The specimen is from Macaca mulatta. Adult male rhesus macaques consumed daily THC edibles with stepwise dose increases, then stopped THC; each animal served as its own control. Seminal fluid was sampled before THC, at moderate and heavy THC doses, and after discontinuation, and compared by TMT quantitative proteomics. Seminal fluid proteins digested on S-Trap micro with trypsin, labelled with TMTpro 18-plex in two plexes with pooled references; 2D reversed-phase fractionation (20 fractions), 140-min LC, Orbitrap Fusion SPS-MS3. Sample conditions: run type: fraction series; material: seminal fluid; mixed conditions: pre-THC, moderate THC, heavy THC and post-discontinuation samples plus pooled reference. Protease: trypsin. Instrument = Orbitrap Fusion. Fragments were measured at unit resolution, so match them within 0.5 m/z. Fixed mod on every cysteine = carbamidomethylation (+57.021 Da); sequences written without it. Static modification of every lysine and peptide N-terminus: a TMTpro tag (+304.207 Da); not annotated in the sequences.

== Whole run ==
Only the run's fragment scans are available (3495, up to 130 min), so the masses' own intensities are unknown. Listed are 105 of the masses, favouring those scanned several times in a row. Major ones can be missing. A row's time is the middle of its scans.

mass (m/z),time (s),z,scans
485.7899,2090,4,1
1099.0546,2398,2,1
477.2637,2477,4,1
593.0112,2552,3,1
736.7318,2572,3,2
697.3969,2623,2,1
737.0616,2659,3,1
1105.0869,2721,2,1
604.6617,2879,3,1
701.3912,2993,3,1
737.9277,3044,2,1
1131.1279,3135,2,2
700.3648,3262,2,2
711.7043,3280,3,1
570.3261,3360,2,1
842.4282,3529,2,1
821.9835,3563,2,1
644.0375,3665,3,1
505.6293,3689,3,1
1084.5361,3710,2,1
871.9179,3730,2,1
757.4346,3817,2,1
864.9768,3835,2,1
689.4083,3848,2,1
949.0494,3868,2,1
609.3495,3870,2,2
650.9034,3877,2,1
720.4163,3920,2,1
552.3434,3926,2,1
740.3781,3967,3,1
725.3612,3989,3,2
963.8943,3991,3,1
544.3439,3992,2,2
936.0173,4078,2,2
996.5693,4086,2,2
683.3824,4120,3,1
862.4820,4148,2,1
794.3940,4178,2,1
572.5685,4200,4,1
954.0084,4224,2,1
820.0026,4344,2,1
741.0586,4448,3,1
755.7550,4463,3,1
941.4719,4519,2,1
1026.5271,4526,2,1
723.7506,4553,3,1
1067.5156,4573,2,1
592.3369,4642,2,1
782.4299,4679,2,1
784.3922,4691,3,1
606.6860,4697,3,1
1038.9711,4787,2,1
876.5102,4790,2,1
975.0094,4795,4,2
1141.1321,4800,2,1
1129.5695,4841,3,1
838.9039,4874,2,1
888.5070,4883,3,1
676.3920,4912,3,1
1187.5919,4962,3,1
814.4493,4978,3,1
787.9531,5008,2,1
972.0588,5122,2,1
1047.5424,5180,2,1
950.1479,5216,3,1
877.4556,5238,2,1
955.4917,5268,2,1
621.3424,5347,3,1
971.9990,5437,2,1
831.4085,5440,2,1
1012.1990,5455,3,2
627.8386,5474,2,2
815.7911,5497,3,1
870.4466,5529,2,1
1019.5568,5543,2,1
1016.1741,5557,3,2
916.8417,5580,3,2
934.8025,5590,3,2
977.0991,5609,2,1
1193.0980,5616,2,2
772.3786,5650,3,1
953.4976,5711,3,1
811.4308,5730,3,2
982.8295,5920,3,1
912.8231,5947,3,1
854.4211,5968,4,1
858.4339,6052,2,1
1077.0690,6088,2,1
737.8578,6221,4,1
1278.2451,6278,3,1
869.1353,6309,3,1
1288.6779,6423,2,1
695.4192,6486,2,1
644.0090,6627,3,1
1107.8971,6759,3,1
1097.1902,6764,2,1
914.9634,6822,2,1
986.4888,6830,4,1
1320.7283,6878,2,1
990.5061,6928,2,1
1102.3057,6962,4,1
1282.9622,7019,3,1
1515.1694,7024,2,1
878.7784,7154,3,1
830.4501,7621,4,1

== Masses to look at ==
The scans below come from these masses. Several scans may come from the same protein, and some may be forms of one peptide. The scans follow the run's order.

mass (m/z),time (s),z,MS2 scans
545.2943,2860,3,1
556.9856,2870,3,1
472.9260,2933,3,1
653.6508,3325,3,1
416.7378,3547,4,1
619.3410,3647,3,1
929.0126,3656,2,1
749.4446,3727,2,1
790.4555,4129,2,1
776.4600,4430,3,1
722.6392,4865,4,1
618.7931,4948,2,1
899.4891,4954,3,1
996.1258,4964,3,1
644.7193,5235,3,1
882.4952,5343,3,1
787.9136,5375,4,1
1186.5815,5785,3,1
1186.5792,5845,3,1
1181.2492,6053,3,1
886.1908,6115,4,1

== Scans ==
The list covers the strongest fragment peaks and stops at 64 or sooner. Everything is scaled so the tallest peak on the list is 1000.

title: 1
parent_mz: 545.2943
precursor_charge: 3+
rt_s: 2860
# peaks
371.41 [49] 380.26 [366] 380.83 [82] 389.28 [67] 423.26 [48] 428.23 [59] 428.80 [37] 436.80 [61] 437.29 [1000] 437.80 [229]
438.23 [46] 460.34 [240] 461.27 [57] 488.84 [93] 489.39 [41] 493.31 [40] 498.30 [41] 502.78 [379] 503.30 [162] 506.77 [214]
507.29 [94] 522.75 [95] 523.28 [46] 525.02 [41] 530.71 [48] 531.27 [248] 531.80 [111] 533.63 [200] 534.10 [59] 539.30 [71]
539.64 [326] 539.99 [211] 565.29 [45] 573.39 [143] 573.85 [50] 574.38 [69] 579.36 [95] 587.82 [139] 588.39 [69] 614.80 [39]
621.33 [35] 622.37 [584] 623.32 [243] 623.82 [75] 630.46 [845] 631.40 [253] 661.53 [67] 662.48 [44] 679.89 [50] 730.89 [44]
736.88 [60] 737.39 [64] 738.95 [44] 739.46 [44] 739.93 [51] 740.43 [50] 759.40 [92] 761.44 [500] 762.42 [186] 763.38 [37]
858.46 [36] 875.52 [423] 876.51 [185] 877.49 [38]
Proposed sequence: STEHNMGLALTR (confident, 99%)
Protein: Alpha-1,6-mannosyl-glycoprotein 2-beta-N-acetylglucosaminyltransferase (MGAT2, G7MXP7)
Fragment matches:
380.26 b4++
389.28 y3
437.29 b5++
460.34 y4
461.27 y4 13C
493.31 b2
502.78 b6++
506.77 y9++
522.75 b7-NH3++ or b7-H2O++
531.27 b7++
539.64 precursor-H2O+++
573.39 y5
587.82 b8++
622.37 b3
630.46 y6
631.40 y6 13C
679.89 b10++
759.40 b4
761.44 y7
762.42 y7 13C
875.52 y8
876.51 y8 13C

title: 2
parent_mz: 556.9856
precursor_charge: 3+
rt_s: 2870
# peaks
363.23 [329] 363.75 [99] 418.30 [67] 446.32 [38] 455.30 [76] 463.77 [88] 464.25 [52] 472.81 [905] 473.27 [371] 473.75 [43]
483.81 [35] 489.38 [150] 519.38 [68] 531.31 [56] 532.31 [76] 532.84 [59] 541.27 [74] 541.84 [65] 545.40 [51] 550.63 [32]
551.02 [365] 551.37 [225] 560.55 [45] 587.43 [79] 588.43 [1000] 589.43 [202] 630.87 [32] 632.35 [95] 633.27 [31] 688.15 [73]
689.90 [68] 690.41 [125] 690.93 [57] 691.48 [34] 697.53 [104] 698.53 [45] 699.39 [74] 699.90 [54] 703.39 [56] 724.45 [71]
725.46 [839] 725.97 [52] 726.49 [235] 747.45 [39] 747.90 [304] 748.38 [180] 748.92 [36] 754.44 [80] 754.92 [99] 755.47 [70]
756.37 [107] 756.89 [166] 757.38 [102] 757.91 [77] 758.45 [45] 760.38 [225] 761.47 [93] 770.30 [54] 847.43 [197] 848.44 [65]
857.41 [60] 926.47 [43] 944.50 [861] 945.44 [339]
Proposed sequence: LAVHPSGATLQDR (confident, 99%)
Protein: Ubiquitin-like protein ISG15 (ISG15, A0A1D5QQL5)
Fragment matches:
363.23 b4++
455.30 b6++
463.77 y9-H2O++
472.81 y9++
483.81 b7++
489.38 b2
519.38 b8++
531.31 y4
541.27 y10++
551.02 precursor-H2O+++
588.43 b3
589.43 b3 13C
632.35 y5
633.27 y5 13C
690.41 b11++
697.53 a4
703.39 y6
725.46 b4
747.90 b12++
760.38 y7
761.47 y7 13C
847.43 y8
848.44 y8 13C
944.50 y9
945.44 y9 13C

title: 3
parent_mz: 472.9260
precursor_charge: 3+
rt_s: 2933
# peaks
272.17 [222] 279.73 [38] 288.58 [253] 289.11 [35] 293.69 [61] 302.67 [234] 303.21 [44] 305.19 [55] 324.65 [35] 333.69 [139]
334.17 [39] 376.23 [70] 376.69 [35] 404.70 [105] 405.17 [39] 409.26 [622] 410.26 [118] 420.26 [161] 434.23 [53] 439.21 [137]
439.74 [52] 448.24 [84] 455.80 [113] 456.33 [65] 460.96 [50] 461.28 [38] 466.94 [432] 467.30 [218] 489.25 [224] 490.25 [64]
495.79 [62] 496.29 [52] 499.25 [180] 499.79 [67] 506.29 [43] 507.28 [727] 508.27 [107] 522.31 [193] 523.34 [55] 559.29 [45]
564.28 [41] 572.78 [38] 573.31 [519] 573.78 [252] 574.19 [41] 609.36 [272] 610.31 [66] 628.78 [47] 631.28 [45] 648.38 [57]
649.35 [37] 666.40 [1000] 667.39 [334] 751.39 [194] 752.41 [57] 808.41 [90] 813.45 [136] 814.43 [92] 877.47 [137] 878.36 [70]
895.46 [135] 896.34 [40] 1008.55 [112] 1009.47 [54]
Proposed sequence: DSPFGSIHPR (confident, 99%)
Protein: Sialate O-acetylesterase (EGK_07044, G7NCV8)
Fragment matches:
272.17 y2
302.67 b3++
305.19 y5++
333.69 y6++
404.70 b5++
409.26 y3
410.26 y3 13C
420.26 b1
439.21 b6-H2O++
448.24 b6++
455.80 y8++
466.94 precursor-H2O+++
489.25 b2-H2O
490.25 b2-H2O 13C
495.79 b7-H2O++
499.25 y9++
507.28 b2
508.27 b2 13C
522.31 y4
523.34 y4 13C
573.31 b8++
609.36 y5
610.31 y5 13C
648.38 y6-H2O
666.40 y6
667.39 y6 13C
751.39 b4
752.41 b4 13C
808.41 b5
813.45 y7
814.43 y7 13C
877.47 b6-H2O
878.36 b6-H2O 13C
895.46 b6
896.34 b6 13C
1008.55 b7
1009.47 b7 13C

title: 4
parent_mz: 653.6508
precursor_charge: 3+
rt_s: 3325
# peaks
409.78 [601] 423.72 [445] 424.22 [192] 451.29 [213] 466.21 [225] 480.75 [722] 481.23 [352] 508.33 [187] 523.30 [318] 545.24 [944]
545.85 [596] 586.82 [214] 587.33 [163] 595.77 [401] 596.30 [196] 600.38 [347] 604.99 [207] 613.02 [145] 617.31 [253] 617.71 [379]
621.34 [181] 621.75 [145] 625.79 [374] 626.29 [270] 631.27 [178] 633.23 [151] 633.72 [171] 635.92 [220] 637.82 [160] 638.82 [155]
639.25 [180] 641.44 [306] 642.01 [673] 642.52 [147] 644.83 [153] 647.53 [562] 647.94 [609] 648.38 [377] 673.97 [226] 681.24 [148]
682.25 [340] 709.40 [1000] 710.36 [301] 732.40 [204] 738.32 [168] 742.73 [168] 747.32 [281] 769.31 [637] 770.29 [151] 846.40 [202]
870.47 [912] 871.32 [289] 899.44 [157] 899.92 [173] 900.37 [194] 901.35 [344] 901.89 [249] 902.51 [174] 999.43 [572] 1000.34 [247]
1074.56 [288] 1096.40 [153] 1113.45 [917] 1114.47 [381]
Proposed sequence: FAWHNETSSEYQR (confident, 99%)
Protein: Histamine N-methyltransferase (HNMT, F7EYZ0)
Fragment matches:
423.72 b4++
466.21 y3
480.75 b5++
523.30 b2
545.24 b6++
586.82 b7-H2O++
595.77 b7++
625.79 y10++
639.25 b8++
647.94 precursor-H2O+++
673.97 b9-H2O++
682.25 y5
709.40 b3
710.36 b3 13C
738.32 b10-H2O++
747.32 b10++
769.31 y6
770.29 y6 13C
846.40 b4
870.47 y7
871.32 y7 13C
999.43 y8
1000.34 y8 13C
1096.40 y9-NH3
1113.45 y9
1114.47 y9 13C

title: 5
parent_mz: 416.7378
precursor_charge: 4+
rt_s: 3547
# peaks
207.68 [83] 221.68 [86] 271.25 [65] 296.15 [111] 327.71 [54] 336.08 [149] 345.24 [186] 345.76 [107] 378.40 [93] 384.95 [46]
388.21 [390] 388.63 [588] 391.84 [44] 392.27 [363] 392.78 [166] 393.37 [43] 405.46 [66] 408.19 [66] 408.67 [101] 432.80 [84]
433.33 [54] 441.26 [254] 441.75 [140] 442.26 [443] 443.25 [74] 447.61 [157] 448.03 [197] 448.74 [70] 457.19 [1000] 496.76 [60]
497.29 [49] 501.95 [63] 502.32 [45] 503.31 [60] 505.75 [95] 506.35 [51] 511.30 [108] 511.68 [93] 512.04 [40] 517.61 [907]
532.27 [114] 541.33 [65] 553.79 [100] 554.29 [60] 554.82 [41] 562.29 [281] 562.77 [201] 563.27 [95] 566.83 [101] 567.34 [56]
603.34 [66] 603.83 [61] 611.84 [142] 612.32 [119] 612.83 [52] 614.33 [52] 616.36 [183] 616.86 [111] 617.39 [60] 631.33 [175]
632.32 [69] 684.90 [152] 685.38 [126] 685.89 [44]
Proposed sequence: HVIEIHVVHYN (confident, 99%)
Protein: Carbonic anhydrase (CA6, F7GGG0)
Fragment matches:
221.68 b1++
296.15 y2
392.27 b4++
433.33 y3
441.26 y7++
442.26 b1
443.25 b1 13C
457.19 b9+++
505.75 y8++
517.61 b6++
532.27 y4
541.33 b2
562.29 y9++
566.83 b7++
611.84 y10++
616.36 b8++
631.33 y5
632.32 y5 13C
684.90 b9++

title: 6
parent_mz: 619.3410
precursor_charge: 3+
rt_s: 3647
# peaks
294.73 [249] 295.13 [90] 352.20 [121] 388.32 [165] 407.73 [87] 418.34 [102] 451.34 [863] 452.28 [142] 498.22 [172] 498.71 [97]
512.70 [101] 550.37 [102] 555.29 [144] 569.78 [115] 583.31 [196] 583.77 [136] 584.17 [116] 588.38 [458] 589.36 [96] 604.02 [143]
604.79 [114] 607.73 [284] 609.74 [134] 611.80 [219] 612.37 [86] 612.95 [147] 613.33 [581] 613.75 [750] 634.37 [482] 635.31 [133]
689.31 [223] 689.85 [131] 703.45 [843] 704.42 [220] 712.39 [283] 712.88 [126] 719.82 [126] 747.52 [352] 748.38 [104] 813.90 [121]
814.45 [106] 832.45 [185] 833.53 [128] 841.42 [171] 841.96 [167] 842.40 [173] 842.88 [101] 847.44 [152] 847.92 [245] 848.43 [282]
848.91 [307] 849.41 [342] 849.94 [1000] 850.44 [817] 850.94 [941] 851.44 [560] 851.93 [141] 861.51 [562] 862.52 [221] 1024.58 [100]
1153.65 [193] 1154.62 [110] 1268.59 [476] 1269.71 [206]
Proposed sequence: LSEINYEDHK (confident, 99%)
Protein: Complement C2 (C2, F6YJW2)
Fragment matches:
294.73 y2++
352.20 y3++
418.34 b1
451.34 y1
452.28 y1 13C
498.22 y5++
512.70 b6++
555.29 y6++
588.38 y2
589.36 y2 13C
611.80 y7++
613.33 precursor-H2O+++
634.37 b3
635.31 b3 13C
703.45 y3
704.42 y3 13C
719.82 y9++
747.52 b4
748.38 b4 13C
814.45 y4-H2O
832.45 y4
833.53 y4 13C
861.51 b5
862.52 b5 13C
1024.58 b6
1153.65 b7
1154.62 b7 13C
1268.59 b8
1269.71 b8 13C

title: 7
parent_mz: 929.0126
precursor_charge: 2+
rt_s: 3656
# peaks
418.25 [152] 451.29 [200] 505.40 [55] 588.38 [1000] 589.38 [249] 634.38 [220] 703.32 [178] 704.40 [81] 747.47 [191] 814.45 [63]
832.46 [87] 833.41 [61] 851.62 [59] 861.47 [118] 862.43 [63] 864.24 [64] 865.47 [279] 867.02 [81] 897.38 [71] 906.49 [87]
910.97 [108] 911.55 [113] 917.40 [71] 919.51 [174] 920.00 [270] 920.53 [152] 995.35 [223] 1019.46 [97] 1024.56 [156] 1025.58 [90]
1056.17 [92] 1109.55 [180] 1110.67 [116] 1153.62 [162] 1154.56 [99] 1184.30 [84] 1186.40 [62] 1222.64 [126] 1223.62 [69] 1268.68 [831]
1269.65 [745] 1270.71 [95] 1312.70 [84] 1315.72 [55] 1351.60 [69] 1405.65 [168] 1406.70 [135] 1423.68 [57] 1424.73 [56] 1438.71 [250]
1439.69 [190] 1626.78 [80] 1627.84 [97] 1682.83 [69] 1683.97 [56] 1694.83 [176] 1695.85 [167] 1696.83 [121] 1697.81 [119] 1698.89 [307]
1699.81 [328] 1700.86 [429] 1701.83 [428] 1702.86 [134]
Proposed sequence: LSEINYEDHK as its M+1 isotope (confident, 99%)
Protein: Complement C2 (C2, F6YJW2)
Fragment matches:
418.25 b1
451.29 y1
505.40 b2
588.38 y2
589.38 y2 13C
634.38 b3
703.32 y3
704.40 y3 13C
747.47 b4
814.45 y4-H2O
832.46 y4
861.47 b5
862.43 b5 13C
919.51 precursor-H2O++
1024.56 b6
1025.58 b6 13C
1109.55 y6
1110.67 y6 13C
1153.62 b7
1154.56 b7 13C
1222.64 y7
1223.62 y7 13C
1268.68 b8
1269.65 b8 13C
1351.60 y8
1405.65 b9
1406.70 b9 13C
1438.71 y9
1439.69 y9 13C

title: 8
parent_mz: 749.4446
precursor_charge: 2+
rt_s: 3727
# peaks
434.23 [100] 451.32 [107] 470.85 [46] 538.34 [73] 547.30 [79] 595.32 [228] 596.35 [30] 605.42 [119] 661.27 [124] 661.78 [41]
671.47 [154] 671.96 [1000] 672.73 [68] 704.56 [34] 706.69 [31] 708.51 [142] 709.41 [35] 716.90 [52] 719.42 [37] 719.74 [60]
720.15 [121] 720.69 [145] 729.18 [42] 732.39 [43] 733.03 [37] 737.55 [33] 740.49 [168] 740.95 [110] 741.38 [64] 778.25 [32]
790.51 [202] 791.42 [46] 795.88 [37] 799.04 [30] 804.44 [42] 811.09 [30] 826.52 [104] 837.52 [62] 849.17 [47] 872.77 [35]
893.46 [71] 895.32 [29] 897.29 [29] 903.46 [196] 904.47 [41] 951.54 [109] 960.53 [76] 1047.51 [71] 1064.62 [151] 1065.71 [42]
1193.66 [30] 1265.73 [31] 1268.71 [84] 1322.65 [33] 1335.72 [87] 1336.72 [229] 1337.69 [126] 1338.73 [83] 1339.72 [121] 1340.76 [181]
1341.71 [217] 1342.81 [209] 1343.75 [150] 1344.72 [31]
Proposed sequence: ELNELGSK (confident, 99%)
Protein: Complement C2 (C2, F6YJW2)
Fragment matches:
434.23 b1
451.32 y1
538.34 y2
547.30 b2
595.32 y3
596.35 y3 13C
661.27 b3
708.51 y4
709.41 y4 13C
740.49 precursor-H2O++
790.51 b4
791.42 b4 13C
837.52 y5
903.46 b5
904.47 b5 13C
951.54 y6
960.53 b6
1047.51 b7
1064.62 y7
1065.71 y7 13C

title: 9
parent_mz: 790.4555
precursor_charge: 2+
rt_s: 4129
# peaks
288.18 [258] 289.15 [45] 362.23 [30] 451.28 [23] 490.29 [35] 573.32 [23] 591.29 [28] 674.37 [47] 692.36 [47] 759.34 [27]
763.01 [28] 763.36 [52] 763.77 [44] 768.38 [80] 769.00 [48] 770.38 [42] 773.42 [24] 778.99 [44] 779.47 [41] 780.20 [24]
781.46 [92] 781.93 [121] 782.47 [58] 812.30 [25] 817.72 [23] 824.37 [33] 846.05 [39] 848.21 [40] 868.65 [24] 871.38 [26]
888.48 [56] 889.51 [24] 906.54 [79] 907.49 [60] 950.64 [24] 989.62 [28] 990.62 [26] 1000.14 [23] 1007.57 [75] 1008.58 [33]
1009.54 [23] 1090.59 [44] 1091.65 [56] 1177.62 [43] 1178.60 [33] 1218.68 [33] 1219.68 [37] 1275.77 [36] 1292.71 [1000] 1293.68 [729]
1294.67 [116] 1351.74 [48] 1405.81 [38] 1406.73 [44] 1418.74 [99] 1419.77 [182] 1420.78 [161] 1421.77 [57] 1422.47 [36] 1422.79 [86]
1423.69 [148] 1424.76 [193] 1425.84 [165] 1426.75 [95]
Proposed sequence: GQTTTLTGLDIR (confident, 99%)
Protein: Carbonic anhydrase (CA6, F7GGG0)
Fragment matches:
288.18 y2
362.23 b1
490.29 b2
591.29 b3
692.36 b4
770.38 y7-NH3
781.46 precursor-H2O++
906.54 b6
1007.57 b7
1008.58 b7 13C
1090.59 y10
1177.62 b9
1178.60 b9 13C
1218.68 y11
1275.77 b10-NH3
1292.71 b10
1293.68 b10 13C
1405.81 b11

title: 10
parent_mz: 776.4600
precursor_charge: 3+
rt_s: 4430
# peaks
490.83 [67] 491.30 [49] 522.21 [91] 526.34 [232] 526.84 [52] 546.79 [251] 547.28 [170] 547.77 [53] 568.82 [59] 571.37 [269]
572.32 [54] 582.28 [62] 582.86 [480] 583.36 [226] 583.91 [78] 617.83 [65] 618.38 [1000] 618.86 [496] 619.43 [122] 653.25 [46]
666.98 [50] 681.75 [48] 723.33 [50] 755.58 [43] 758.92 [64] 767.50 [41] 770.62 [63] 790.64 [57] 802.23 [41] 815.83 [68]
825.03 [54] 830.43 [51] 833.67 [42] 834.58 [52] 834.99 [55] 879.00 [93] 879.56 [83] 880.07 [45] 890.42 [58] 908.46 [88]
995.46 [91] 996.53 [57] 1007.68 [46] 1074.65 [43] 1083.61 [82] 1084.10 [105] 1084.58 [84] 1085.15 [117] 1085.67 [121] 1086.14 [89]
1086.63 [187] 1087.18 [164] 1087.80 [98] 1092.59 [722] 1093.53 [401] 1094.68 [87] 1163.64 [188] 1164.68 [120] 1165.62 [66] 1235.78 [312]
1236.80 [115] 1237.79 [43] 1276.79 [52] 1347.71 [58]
Proposed sequence: KNEALAPPLVDAEPVR (fairly confident, 90%)
Protein: Alpha-1,6-mannosyl-glycoprotein 2-beta-N-acetylglucosaminyltransferase (MGAT2, G7MXP7)
Fragment matches:
490.83 b3++
526.34 b4++
546.79 y10++
571.37 y5
572.32 y5 13C
582.28 y11++
583.36 b5++
618.38 b6++
666.98 b7++
834.58 b2-NH3
879.00 b11++
995.46 y9
996.53 y9 13C
1092.59 y10
1093.53 y10 13C
1163.64 y11
1235.78 b6
1236.80 b6 13C
1276.79 y12
1347.71 y13

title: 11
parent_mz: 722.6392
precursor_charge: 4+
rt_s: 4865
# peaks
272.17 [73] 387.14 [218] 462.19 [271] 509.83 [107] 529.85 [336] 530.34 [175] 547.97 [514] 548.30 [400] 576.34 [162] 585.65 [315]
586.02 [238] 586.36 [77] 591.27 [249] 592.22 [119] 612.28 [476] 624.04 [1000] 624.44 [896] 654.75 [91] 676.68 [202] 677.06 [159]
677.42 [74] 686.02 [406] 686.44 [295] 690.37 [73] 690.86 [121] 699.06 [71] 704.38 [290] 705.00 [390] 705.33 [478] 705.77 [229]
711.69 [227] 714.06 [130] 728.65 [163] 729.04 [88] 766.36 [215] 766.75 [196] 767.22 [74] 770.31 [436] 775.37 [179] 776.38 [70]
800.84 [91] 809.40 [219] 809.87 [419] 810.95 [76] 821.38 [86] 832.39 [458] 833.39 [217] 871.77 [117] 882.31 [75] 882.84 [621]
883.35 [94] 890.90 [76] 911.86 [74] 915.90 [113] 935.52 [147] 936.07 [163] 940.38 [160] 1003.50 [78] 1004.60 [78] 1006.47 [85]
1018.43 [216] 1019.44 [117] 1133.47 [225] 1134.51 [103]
Proposed sequence: ALHKPENQDIDWGALEGETR (confident, 99%)
Protein: Lymphocyte cytosolic protein 1 (LCP1, F7HQU5)
Fragment matches:
387.14 y3-H2O
462.19 y4
509.83 y9++
529.85 b4++
585.65 b10+++
591.27 y5
592.22 y5 13C
624.04 y11++ or b11+++
686.02 b12+++
704.38 y6
705.33 b13+++
729.04 b14+++
766.75 b15+++
775.37 y7
776.38 y7 13C
821.38 b9++
832.39 y8
833.39 y8 13C
871.77 b18+++
915.90 y16++
935.52 b11++
1018.43 y9
1019.44 y9 13C
1133.47 y10
1134.51 y10 13C

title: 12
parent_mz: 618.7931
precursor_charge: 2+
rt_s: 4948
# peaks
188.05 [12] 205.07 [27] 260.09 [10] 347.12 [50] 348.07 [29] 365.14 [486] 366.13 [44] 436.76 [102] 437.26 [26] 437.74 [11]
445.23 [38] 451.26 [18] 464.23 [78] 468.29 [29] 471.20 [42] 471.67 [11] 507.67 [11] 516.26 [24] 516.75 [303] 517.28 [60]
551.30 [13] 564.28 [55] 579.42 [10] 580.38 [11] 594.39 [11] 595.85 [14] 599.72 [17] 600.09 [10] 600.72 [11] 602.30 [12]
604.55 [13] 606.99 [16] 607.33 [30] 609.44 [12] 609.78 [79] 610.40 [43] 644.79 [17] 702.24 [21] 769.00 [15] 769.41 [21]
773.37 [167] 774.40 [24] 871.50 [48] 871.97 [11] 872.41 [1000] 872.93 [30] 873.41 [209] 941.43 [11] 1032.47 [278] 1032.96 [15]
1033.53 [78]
Proposed sequence: YM(ox)SAVCW (confident, 99%)
Protein: Sialate O-acetylesterase (EGK_07044, G7NCV8)
Fragment matches:
205.07 y1
347.12 y2-H2O
365.14 y2
366.13 y2 13C
464.23 y3
468.29 b1
517.28 y4-H2O
609.78 precursor-H2O++
702.24 b3
769.41 y6
773.37 b4
774.40 b4 13C
872.41 b5
1032.47 b6

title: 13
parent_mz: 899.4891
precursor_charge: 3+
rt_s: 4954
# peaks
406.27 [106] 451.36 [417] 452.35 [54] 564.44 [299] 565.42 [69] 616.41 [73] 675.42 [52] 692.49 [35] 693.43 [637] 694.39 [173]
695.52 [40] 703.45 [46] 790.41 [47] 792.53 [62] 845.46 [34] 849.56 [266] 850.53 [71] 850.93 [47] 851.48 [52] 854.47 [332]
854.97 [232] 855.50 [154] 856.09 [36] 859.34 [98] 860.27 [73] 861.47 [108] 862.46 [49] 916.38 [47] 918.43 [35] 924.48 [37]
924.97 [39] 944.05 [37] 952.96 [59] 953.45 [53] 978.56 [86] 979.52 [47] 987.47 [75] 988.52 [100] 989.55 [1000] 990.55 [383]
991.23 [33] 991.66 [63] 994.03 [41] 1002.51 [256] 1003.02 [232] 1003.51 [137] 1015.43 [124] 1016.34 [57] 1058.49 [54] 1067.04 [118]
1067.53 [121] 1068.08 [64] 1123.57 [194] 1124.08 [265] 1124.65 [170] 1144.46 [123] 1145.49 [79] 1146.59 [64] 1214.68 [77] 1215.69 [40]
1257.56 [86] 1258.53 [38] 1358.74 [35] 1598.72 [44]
Proposed sequence: TPLSSAQPQGSCSLEGVEIK (confident, 99%)
Protein: Complement C2 (C2, F6YJW2)
Fragment matches:
406.27 b1
451.36 y1
452.35 y1 13C
564.44 y2
565.42 y2 13C
616.41 b3
693.43 y3
694.39 y3 13C
703.45 b4
790.41 b5
792.53 y4
845.46 y13-H2O++
849.56 y5
850.53 y5 13C
850.93 b14-H2O++
854.47 y13++
861.47 b6
862.46 b6 13C
918.43 y14++
924.48 b15++
944.05 b16-H2O++
952.96 b16++
978.56 y6
979.52 y6 13C
988.52 y16-H2O++
989.55 b7
990.55 b7 13C
1002.51 b17++
1067.04 b18++
1123.57 b19++
1214.68 b9
1215.69 b9 13C
1358.74 b11

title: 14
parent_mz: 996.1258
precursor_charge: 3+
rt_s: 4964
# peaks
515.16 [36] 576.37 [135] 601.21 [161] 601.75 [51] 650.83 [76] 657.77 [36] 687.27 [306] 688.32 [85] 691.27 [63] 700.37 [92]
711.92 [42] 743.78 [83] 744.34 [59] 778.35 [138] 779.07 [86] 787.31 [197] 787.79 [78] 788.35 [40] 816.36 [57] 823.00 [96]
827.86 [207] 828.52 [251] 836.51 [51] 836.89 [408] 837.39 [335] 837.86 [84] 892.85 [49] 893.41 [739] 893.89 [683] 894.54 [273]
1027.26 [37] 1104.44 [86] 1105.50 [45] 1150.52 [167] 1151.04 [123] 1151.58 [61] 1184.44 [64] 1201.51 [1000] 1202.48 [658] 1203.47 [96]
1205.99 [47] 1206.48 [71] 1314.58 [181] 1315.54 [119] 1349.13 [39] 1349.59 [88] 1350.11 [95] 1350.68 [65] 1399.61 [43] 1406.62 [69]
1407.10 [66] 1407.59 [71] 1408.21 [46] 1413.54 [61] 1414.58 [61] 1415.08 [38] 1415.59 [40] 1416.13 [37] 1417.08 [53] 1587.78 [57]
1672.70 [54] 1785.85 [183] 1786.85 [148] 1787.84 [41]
Proposed sequence: RDPCGCYSVSSVLPGCAEPWNN(deam)R (tentative, 50%); else RDPCGCYSVSSVLPGCAEPWN(deam)NR (tentative, 45%)
The peaks do not settle the modification site.
Protein: Ig-like domain-containing protein (H9H2V9)
Fragment matches for the first candidate:
576.37 b2
601.21 y10++
650.83 b8++
657.77 y11++
687.27 y5
688.32 y5 13C
700.37 b9++
743.78 b10++
778.35 b11-H2O++
787.31 b11++
827.86 b12-H2O++
836.89 b12++
893.41 b13++
1104.44 y9
1105.50 y9 13C
1150.52 b18++
1184.44 y10-NH3
1201.51 y10
1202.48 y10 13C
1206.48 y21++
1314.58 y11
1315.54 y11 13C
1349.59 b21++
1399.61 b9
1406.62 b22++
1413.54 y12
1414.58 y12 13C
1587.78 y14
1672.70 b12
1785.85 b13
1786.85 b13 13C

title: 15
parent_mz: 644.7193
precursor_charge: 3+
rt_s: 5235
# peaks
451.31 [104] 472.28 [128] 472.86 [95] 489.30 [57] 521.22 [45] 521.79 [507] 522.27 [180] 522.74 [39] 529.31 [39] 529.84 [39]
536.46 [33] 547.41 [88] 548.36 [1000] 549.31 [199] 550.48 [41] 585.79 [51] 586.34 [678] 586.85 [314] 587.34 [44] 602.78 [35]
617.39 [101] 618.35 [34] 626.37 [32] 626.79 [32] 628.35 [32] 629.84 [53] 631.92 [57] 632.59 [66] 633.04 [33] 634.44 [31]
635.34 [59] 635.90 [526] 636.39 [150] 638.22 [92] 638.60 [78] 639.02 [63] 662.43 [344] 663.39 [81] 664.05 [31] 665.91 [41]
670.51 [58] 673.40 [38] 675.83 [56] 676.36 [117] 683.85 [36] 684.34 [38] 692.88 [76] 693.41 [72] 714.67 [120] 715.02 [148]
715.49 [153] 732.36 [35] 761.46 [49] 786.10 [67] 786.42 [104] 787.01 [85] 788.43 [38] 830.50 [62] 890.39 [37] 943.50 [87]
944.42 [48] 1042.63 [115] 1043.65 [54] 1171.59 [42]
Proposed sequence: ALPEDLVEVNPK (confident, 99%)
Protein: Lymphocyte cytosolic protein 1 (LCP1, F7HQU5)
Fragment matches:
451.31 y1
472.28 b6++
489.30 b2
521.79 b7++
548.36 y2
549.31 y2 13C
586.34 b3 or b8++
635.90 b9++
662.43 y3
663.39 y3 13C
692.88 b10++
715.49 b4
761.46 y4
830.50 b5
943.50 b6
944.42 b6 13C
1042.63 b7
1043.65 b7 13C
1171.59 b8

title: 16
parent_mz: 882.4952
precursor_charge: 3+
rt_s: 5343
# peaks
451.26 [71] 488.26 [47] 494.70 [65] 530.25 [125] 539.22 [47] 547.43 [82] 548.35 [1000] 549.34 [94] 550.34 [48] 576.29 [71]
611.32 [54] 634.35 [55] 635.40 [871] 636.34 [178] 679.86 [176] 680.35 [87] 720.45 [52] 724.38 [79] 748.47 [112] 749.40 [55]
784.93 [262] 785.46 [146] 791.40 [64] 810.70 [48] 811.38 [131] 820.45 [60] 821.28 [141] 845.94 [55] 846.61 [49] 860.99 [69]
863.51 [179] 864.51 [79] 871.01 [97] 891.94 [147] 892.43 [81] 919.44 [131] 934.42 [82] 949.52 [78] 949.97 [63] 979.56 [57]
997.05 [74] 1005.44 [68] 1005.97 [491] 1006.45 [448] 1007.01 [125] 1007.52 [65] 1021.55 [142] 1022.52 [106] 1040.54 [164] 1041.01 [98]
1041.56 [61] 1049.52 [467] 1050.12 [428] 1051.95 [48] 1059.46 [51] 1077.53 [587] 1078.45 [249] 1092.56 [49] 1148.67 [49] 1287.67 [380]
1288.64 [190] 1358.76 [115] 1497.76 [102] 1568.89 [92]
Proposed sequence: AAESGAQSAPLPIEGVDISPK (confident, 99%)
Protein: peptidylprolyl isomerase (FKBP4, H9ERN7)
Fragment matches:
451.26 y1
548.35 y2
549.34 y2 13C
576.29 b3
635.40 y3
636.34 y3 13C
679.86 y10++
720.45 b5
748.47 y4
784.93 y12++
791.40 b6
820.45 y13++
863.51 y5
864.51 y5 13C
891.94 b16++
919.44 b7
949.52 b17++
997.05 b18-H2O++
1005.97 b18++
1006.45 b8
1040.54 b19-H2O++
1049.52 b19++
1059.46 b9-H2O
1077.53 b9
1078.45 b9 13C
1148.67 y8
1287.67 b11
1288.64 b11 13C
1358.76 y10
1497.76 b13
1568.89 y12

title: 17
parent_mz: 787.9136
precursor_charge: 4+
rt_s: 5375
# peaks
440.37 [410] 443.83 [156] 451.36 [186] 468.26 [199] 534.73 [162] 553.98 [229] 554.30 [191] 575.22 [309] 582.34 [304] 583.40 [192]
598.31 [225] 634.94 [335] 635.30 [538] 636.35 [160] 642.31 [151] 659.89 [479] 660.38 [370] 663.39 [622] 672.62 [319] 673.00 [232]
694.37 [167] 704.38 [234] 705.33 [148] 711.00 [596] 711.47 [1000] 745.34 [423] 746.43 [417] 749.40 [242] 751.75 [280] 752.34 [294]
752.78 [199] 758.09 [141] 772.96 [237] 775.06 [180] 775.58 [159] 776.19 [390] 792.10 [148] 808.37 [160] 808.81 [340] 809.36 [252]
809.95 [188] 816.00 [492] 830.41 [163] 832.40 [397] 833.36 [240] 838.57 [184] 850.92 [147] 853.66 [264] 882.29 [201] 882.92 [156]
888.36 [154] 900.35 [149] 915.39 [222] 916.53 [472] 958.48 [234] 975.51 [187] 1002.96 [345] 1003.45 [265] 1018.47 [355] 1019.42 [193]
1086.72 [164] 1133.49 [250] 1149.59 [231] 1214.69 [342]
Relative to scan 11, this peptide measures about 261.10 Da heavier. The peaks in common include scan 11's y6, y7, y8, y9 and y10. Shifted by that mass, divided by the ion's charge: that scan's b14+++ to 816.00 (b16+++ here), b15+++ to 853.66 (b17+++ here).
Proposed sequence: YPALHKPEN(deam)QDIDWGALEGETR (leaning, 70%); else YPALHKPENQDIDWGALEGETR as its M+1 isotope (doubtful, 15%); else YPALHKPENQ(deam)DIDWGALEGETR (doubtful, 10%)
Protein: Lymphocyte cytosolic protein 1 (LCP1, F7HQU5)
Fragment matches for the first candidate:
440.37 a1
443.83 b5++
468.26 b1
635.30 b11+++
659.89 b6++
704.38 y6
745.34 y13++
749.40 b4
772.96 b8++
775.58 y7
816.00 b16+++
830.41 b9++
832.40 y8
833.36 y8 13C
853.66 b17+++
1018.47 y9
1019.42 y9 13C
1133.49 y10

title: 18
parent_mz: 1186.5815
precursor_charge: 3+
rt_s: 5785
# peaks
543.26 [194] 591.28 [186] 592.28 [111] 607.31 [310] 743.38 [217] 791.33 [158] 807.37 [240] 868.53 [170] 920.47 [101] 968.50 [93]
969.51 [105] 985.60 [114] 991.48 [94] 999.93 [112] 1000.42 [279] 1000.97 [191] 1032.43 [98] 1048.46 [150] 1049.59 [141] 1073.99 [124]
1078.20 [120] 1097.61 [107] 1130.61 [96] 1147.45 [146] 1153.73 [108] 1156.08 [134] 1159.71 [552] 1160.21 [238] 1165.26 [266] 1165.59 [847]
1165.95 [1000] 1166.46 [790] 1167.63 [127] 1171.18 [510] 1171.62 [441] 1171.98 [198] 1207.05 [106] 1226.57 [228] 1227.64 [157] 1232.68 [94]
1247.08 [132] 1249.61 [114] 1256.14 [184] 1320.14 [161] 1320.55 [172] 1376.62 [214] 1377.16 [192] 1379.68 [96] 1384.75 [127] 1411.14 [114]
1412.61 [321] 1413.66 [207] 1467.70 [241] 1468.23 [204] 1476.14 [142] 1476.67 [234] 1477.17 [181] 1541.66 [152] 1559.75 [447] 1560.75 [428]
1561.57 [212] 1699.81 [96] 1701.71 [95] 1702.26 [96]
Proposed sequence: LTGYETQEGEFPMVNNGHTVQ(deam)ISLPSTM(ox)R (tentative, 50%); else LTGYETQEGEFPMVNN(deam)GHTVQISLPSTM(ox)R (doubtful, 35%)
The peaks do not settle the modification site.
Protein: Carbonic anhydrase (CA6, F7GGG0)
Fragment matches for the first candidate:
591.28 y16+++
607.31 y5
807.37 y7
868.53 b5
920.47 y8
969.51 b6
1000.42 y18++
1000.97 b15++
1032.43 y9-NH3
1073.99 y19++
1097.61 b7
1130.61 y10-H2O
1226.57 b8
1227.64 b8 13C
1249.61 y11
1376.62 b22++
1412.61 b10
1413.66 b10 13C
1476.67 b24++
1541.66 b11-H2O
1559.75 b11
1560.75 b11 13C

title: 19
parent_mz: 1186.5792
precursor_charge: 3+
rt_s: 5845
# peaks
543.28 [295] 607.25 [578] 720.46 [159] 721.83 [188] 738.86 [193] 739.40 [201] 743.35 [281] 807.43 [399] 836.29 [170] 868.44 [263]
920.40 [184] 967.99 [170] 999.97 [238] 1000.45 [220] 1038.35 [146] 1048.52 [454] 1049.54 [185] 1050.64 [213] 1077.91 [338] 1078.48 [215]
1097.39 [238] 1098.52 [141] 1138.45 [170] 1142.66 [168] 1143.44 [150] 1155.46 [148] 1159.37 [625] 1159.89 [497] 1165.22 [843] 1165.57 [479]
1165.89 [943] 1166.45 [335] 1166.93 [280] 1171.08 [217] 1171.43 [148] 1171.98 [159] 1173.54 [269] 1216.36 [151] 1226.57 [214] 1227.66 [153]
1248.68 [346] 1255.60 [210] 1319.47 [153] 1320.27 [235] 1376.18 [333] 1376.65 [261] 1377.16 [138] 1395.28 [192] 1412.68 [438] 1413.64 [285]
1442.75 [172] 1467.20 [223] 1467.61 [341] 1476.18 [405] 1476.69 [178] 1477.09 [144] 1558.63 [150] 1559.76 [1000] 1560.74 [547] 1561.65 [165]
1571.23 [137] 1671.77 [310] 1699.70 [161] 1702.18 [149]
Proposed sequence: LTGYETQEGEFPMVNN(deam)GHTVQISLPSTM(ox)R (fairly confident, 90%)
Protein: Carbonic anhydrase (CA6, F7GGG0)
Fragment matches:
607.25 y5
720.46 y6
721.83 y13++
739.40 b4
807.43 y7
836.29 y15++
868.44 b5
920.40 y8
999.97 y18++
1048.52 y9
1049.54 y9 13C
1077.91 b17-H2O++
1138.45 y20++
1155.46 b18++
1226.57 b8
1227.66 b8 13C
1248.68 y11
1255.60 b20++ or a9
1319.47 b21++
1376.18 b22++
1412.68 b10
1413.64 b10 13C
1442.75 y13
1467.20 b24-H2O++
1476.18 b24++
1559.76 b11
1560.74 b11 13C
1671.77 y15

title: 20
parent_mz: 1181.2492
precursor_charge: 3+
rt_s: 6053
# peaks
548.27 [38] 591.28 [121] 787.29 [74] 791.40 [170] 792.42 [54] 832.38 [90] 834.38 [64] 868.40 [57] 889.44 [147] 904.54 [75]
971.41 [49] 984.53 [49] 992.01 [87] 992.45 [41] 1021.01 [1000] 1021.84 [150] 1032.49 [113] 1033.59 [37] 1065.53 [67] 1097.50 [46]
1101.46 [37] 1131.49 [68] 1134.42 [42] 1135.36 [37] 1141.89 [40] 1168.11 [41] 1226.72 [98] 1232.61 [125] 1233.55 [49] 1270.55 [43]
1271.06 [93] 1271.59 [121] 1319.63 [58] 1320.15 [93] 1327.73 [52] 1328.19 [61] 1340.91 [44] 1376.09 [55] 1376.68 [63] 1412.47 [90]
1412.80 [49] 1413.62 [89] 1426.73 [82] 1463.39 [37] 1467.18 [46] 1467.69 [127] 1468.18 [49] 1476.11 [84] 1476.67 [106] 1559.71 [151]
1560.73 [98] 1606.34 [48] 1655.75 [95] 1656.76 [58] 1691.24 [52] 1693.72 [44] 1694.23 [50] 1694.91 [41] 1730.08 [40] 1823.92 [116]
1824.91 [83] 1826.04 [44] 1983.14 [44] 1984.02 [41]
Relative to scan 19, this peptide measures about 15.99 Da lighter. Shared peaks include that scan's b5, b8, b10, b11, b21++, b22++ and b24++. Moved by the same mass: scan 19's y5 to 591.28, y7 to 791.40, y8 to 904.54, y9 to 1032.49, y11 to 1232.61.
Proposed sequence: LTGYETQEGEFPMVNN(deam)GHTVQISLPSTMR (fairly confident, 90%); else LTGYETQEGEFPMVN(deam)NGHTVQISLPSTMR (doubtful, 5%)
The peaks do not settle the modification site.
Protein: Carbonic anhydrase (CA6, F7GGG0)
Fragment matches for the first candidate:
548.27 a3
591.28 y5
791.40 y7
792.42 y7 13C
868.40 b5
904.54 y8
992.01 y18++ or b15-H2O++
1032.49 y9
1033.59 y9 13C
1065.53 y19++
1097.50 b7
1131.49 y10
1226.72 b8
1232.61 y11
1233.55 y11 13C
1319.63 b21++
1376.09 b22++
1412.80 b10
1426.73 y13
1467.18 b24-H2O++
1476.67 b24++
1559.71 b11
1560.73 b11 13C
1655.75 y15

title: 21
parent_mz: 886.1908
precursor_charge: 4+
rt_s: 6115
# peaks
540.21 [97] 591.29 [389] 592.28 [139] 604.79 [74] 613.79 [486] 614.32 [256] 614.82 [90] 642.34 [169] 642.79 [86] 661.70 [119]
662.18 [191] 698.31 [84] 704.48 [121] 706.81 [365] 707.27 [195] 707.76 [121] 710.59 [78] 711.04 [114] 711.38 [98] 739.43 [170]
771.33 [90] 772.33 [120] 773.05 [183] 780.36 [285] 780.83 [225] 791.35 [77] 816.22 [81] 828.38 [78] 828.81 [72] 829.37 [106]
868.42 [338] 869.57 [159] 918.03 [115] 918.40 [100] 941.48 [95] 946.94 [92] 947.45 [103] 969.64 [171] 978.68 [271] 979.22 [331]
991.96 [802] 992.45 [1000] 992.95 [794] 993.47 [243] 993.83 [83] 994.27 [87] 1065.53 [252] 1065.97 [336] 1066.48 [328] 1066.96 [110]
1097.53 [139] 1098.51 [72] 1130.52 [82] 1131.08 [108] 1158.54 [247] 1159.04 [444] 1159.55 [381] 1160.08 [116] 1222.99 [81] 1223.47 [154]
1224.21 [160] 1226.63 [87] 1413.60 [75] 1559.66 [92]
The same neutral mass as scan 20, at another charge. Recurring here: scan 20's b5, b7, b8, b11, y5, y7 and y19++.
Proposed sequence: LTGYETQEGEFPMVNN(deam)GHTVQISLPSTMR (leaning, 75%); else LTGYETQEGEFPMVNNGHTVQ(deam)ISLPSTMR (doubtful, 10%); else LTGYETQEGEFPMVN(deam)NGHTVQISLPSTMR (doubtful, 5%)
The peaks do not settle the modification site.
Protein: Carbonic anhydrase (CA6, F7GGG0)
Fragment matches for the first candidate:
591.29 y5
592.28 y5 13C
613.79 b8++
704.48 y6
706.81 b10++
711.04 y19+++
739.43 b4
771.33 y14++
773.05 y21+++
791.35 y7
828.38 y15++
868.42 b5
869.57 b5 13C
941.48 a6
969.64 b6
992.45 y18++
1065.97 y19++
1097.53 b7
1098.51 b7 13C
1130.52 y20++
1159.04 y21++
1223.47 y22++
1226.63 b8
1559.66 b11

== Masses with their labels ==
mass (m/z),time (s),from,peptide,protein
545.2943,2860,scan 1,STEHNMGLALTR,MGAT2
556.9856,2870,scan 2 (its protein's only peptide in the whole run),LAVHPSGATLQDR,ISG15 (rests on one peptide)
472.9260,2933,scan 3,DSPFGSIHPR,Sialate O-acetylesterase (G7NCV8)
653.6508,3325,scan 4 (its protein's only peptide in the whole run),FAWHNETSSEYQR,HNMT (rests on one peptide)
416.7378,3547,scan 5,HVIEIHVVHYN,CA6
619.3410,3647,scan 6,LSEINYEDHK,Complement C2 (F6YJW2)
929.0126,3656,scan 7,LSEINYEDHK as its M+1 isotope,Complement C2 (F6YJW2)
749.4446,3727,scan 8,ELNELGSK,Complement C2 (F6YJW2)
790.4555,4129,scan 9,GQTTTLTGLDIR,CA6
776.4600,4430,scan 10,KNEALAPPLVDAEPVR,MGAT2
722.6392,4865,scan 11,ALHKPENQDIDWGALEGETR,LCP1
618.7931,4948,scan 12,YM(ox)SAVCW,Sialate O-acetylesterase (G7NCV8)
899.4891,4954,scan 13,TPLSSAQPQGSCSLEGVEIK,Complement C2 (F6YJW2)
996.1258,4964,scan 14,RDPCGCYSVSSVLPGCAEPWNN(deam)R (site uncertain),Ig-like domain-containing protein (H9H2V9)
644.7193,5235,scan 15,ALPEDLVEVNPK,LCP1
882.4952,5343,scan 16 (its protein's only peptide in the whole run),AAESGAQSAPLPIEGVDISPK,FKBP4 (rests on one peptide)
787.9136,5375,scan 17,YPALHKPEN(deam)QDIDWGALEGETR (modification uncertain),LCP1
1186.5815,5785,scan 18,LTGYETQEGEFPMVNNGHTVQ(deam)ISLPSTM(ox)R (site uncertain),CA6
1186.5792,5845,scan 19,LTGYETQEGEFPMVNN(deam)GHTVQISLPSTM(ox)R,CA6
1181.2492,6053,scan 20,LTGYETQEGEFPMVNN(deam)GHTVQISLPSTMR (site uncertain),CA6
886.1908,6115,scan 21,LTGYETQEGEFPMVNN(deam)GHTVQISLPSTMR (site uncertain),CA6

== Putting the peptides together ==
- Scans 1 and 10: 2 peptides of Alpha-1,6-mannosyl-glycoprotein 2-beta-N-acetylglucosaminyltransferase (MGAT2, G7MXP7). These scans cover residues 33-48 and 314-325 of its 447 residues.
- Scans 3 and 12: 2 peptides of Sialate O-acetylesterase (EGK_07044, G7NCV8). These scans cover residues 243-249 and 422-431 of its 575 residues.
- Scans 5, 9, 18, 19, 20 and 21: 3 peptides of Carbonic anhydrase (CA6, F7GGG0). These scans cover residues 72-100, 137-147 and 195-206 of its 336 residues.
- Scans 6, 7, 8 and 13: 3 peptides of Complement C2 (C2, F6YJW2). These scans cover residues 269-276, 528-547 and 841-850 of its 1265 residues.
- Scans 11, 15 and 17: 3 peptides of Lymphocyte cytosolic protein 1 (LCP1, F7HQU5). These scans cover residues 383-404 and 608-619 of its 636 residues.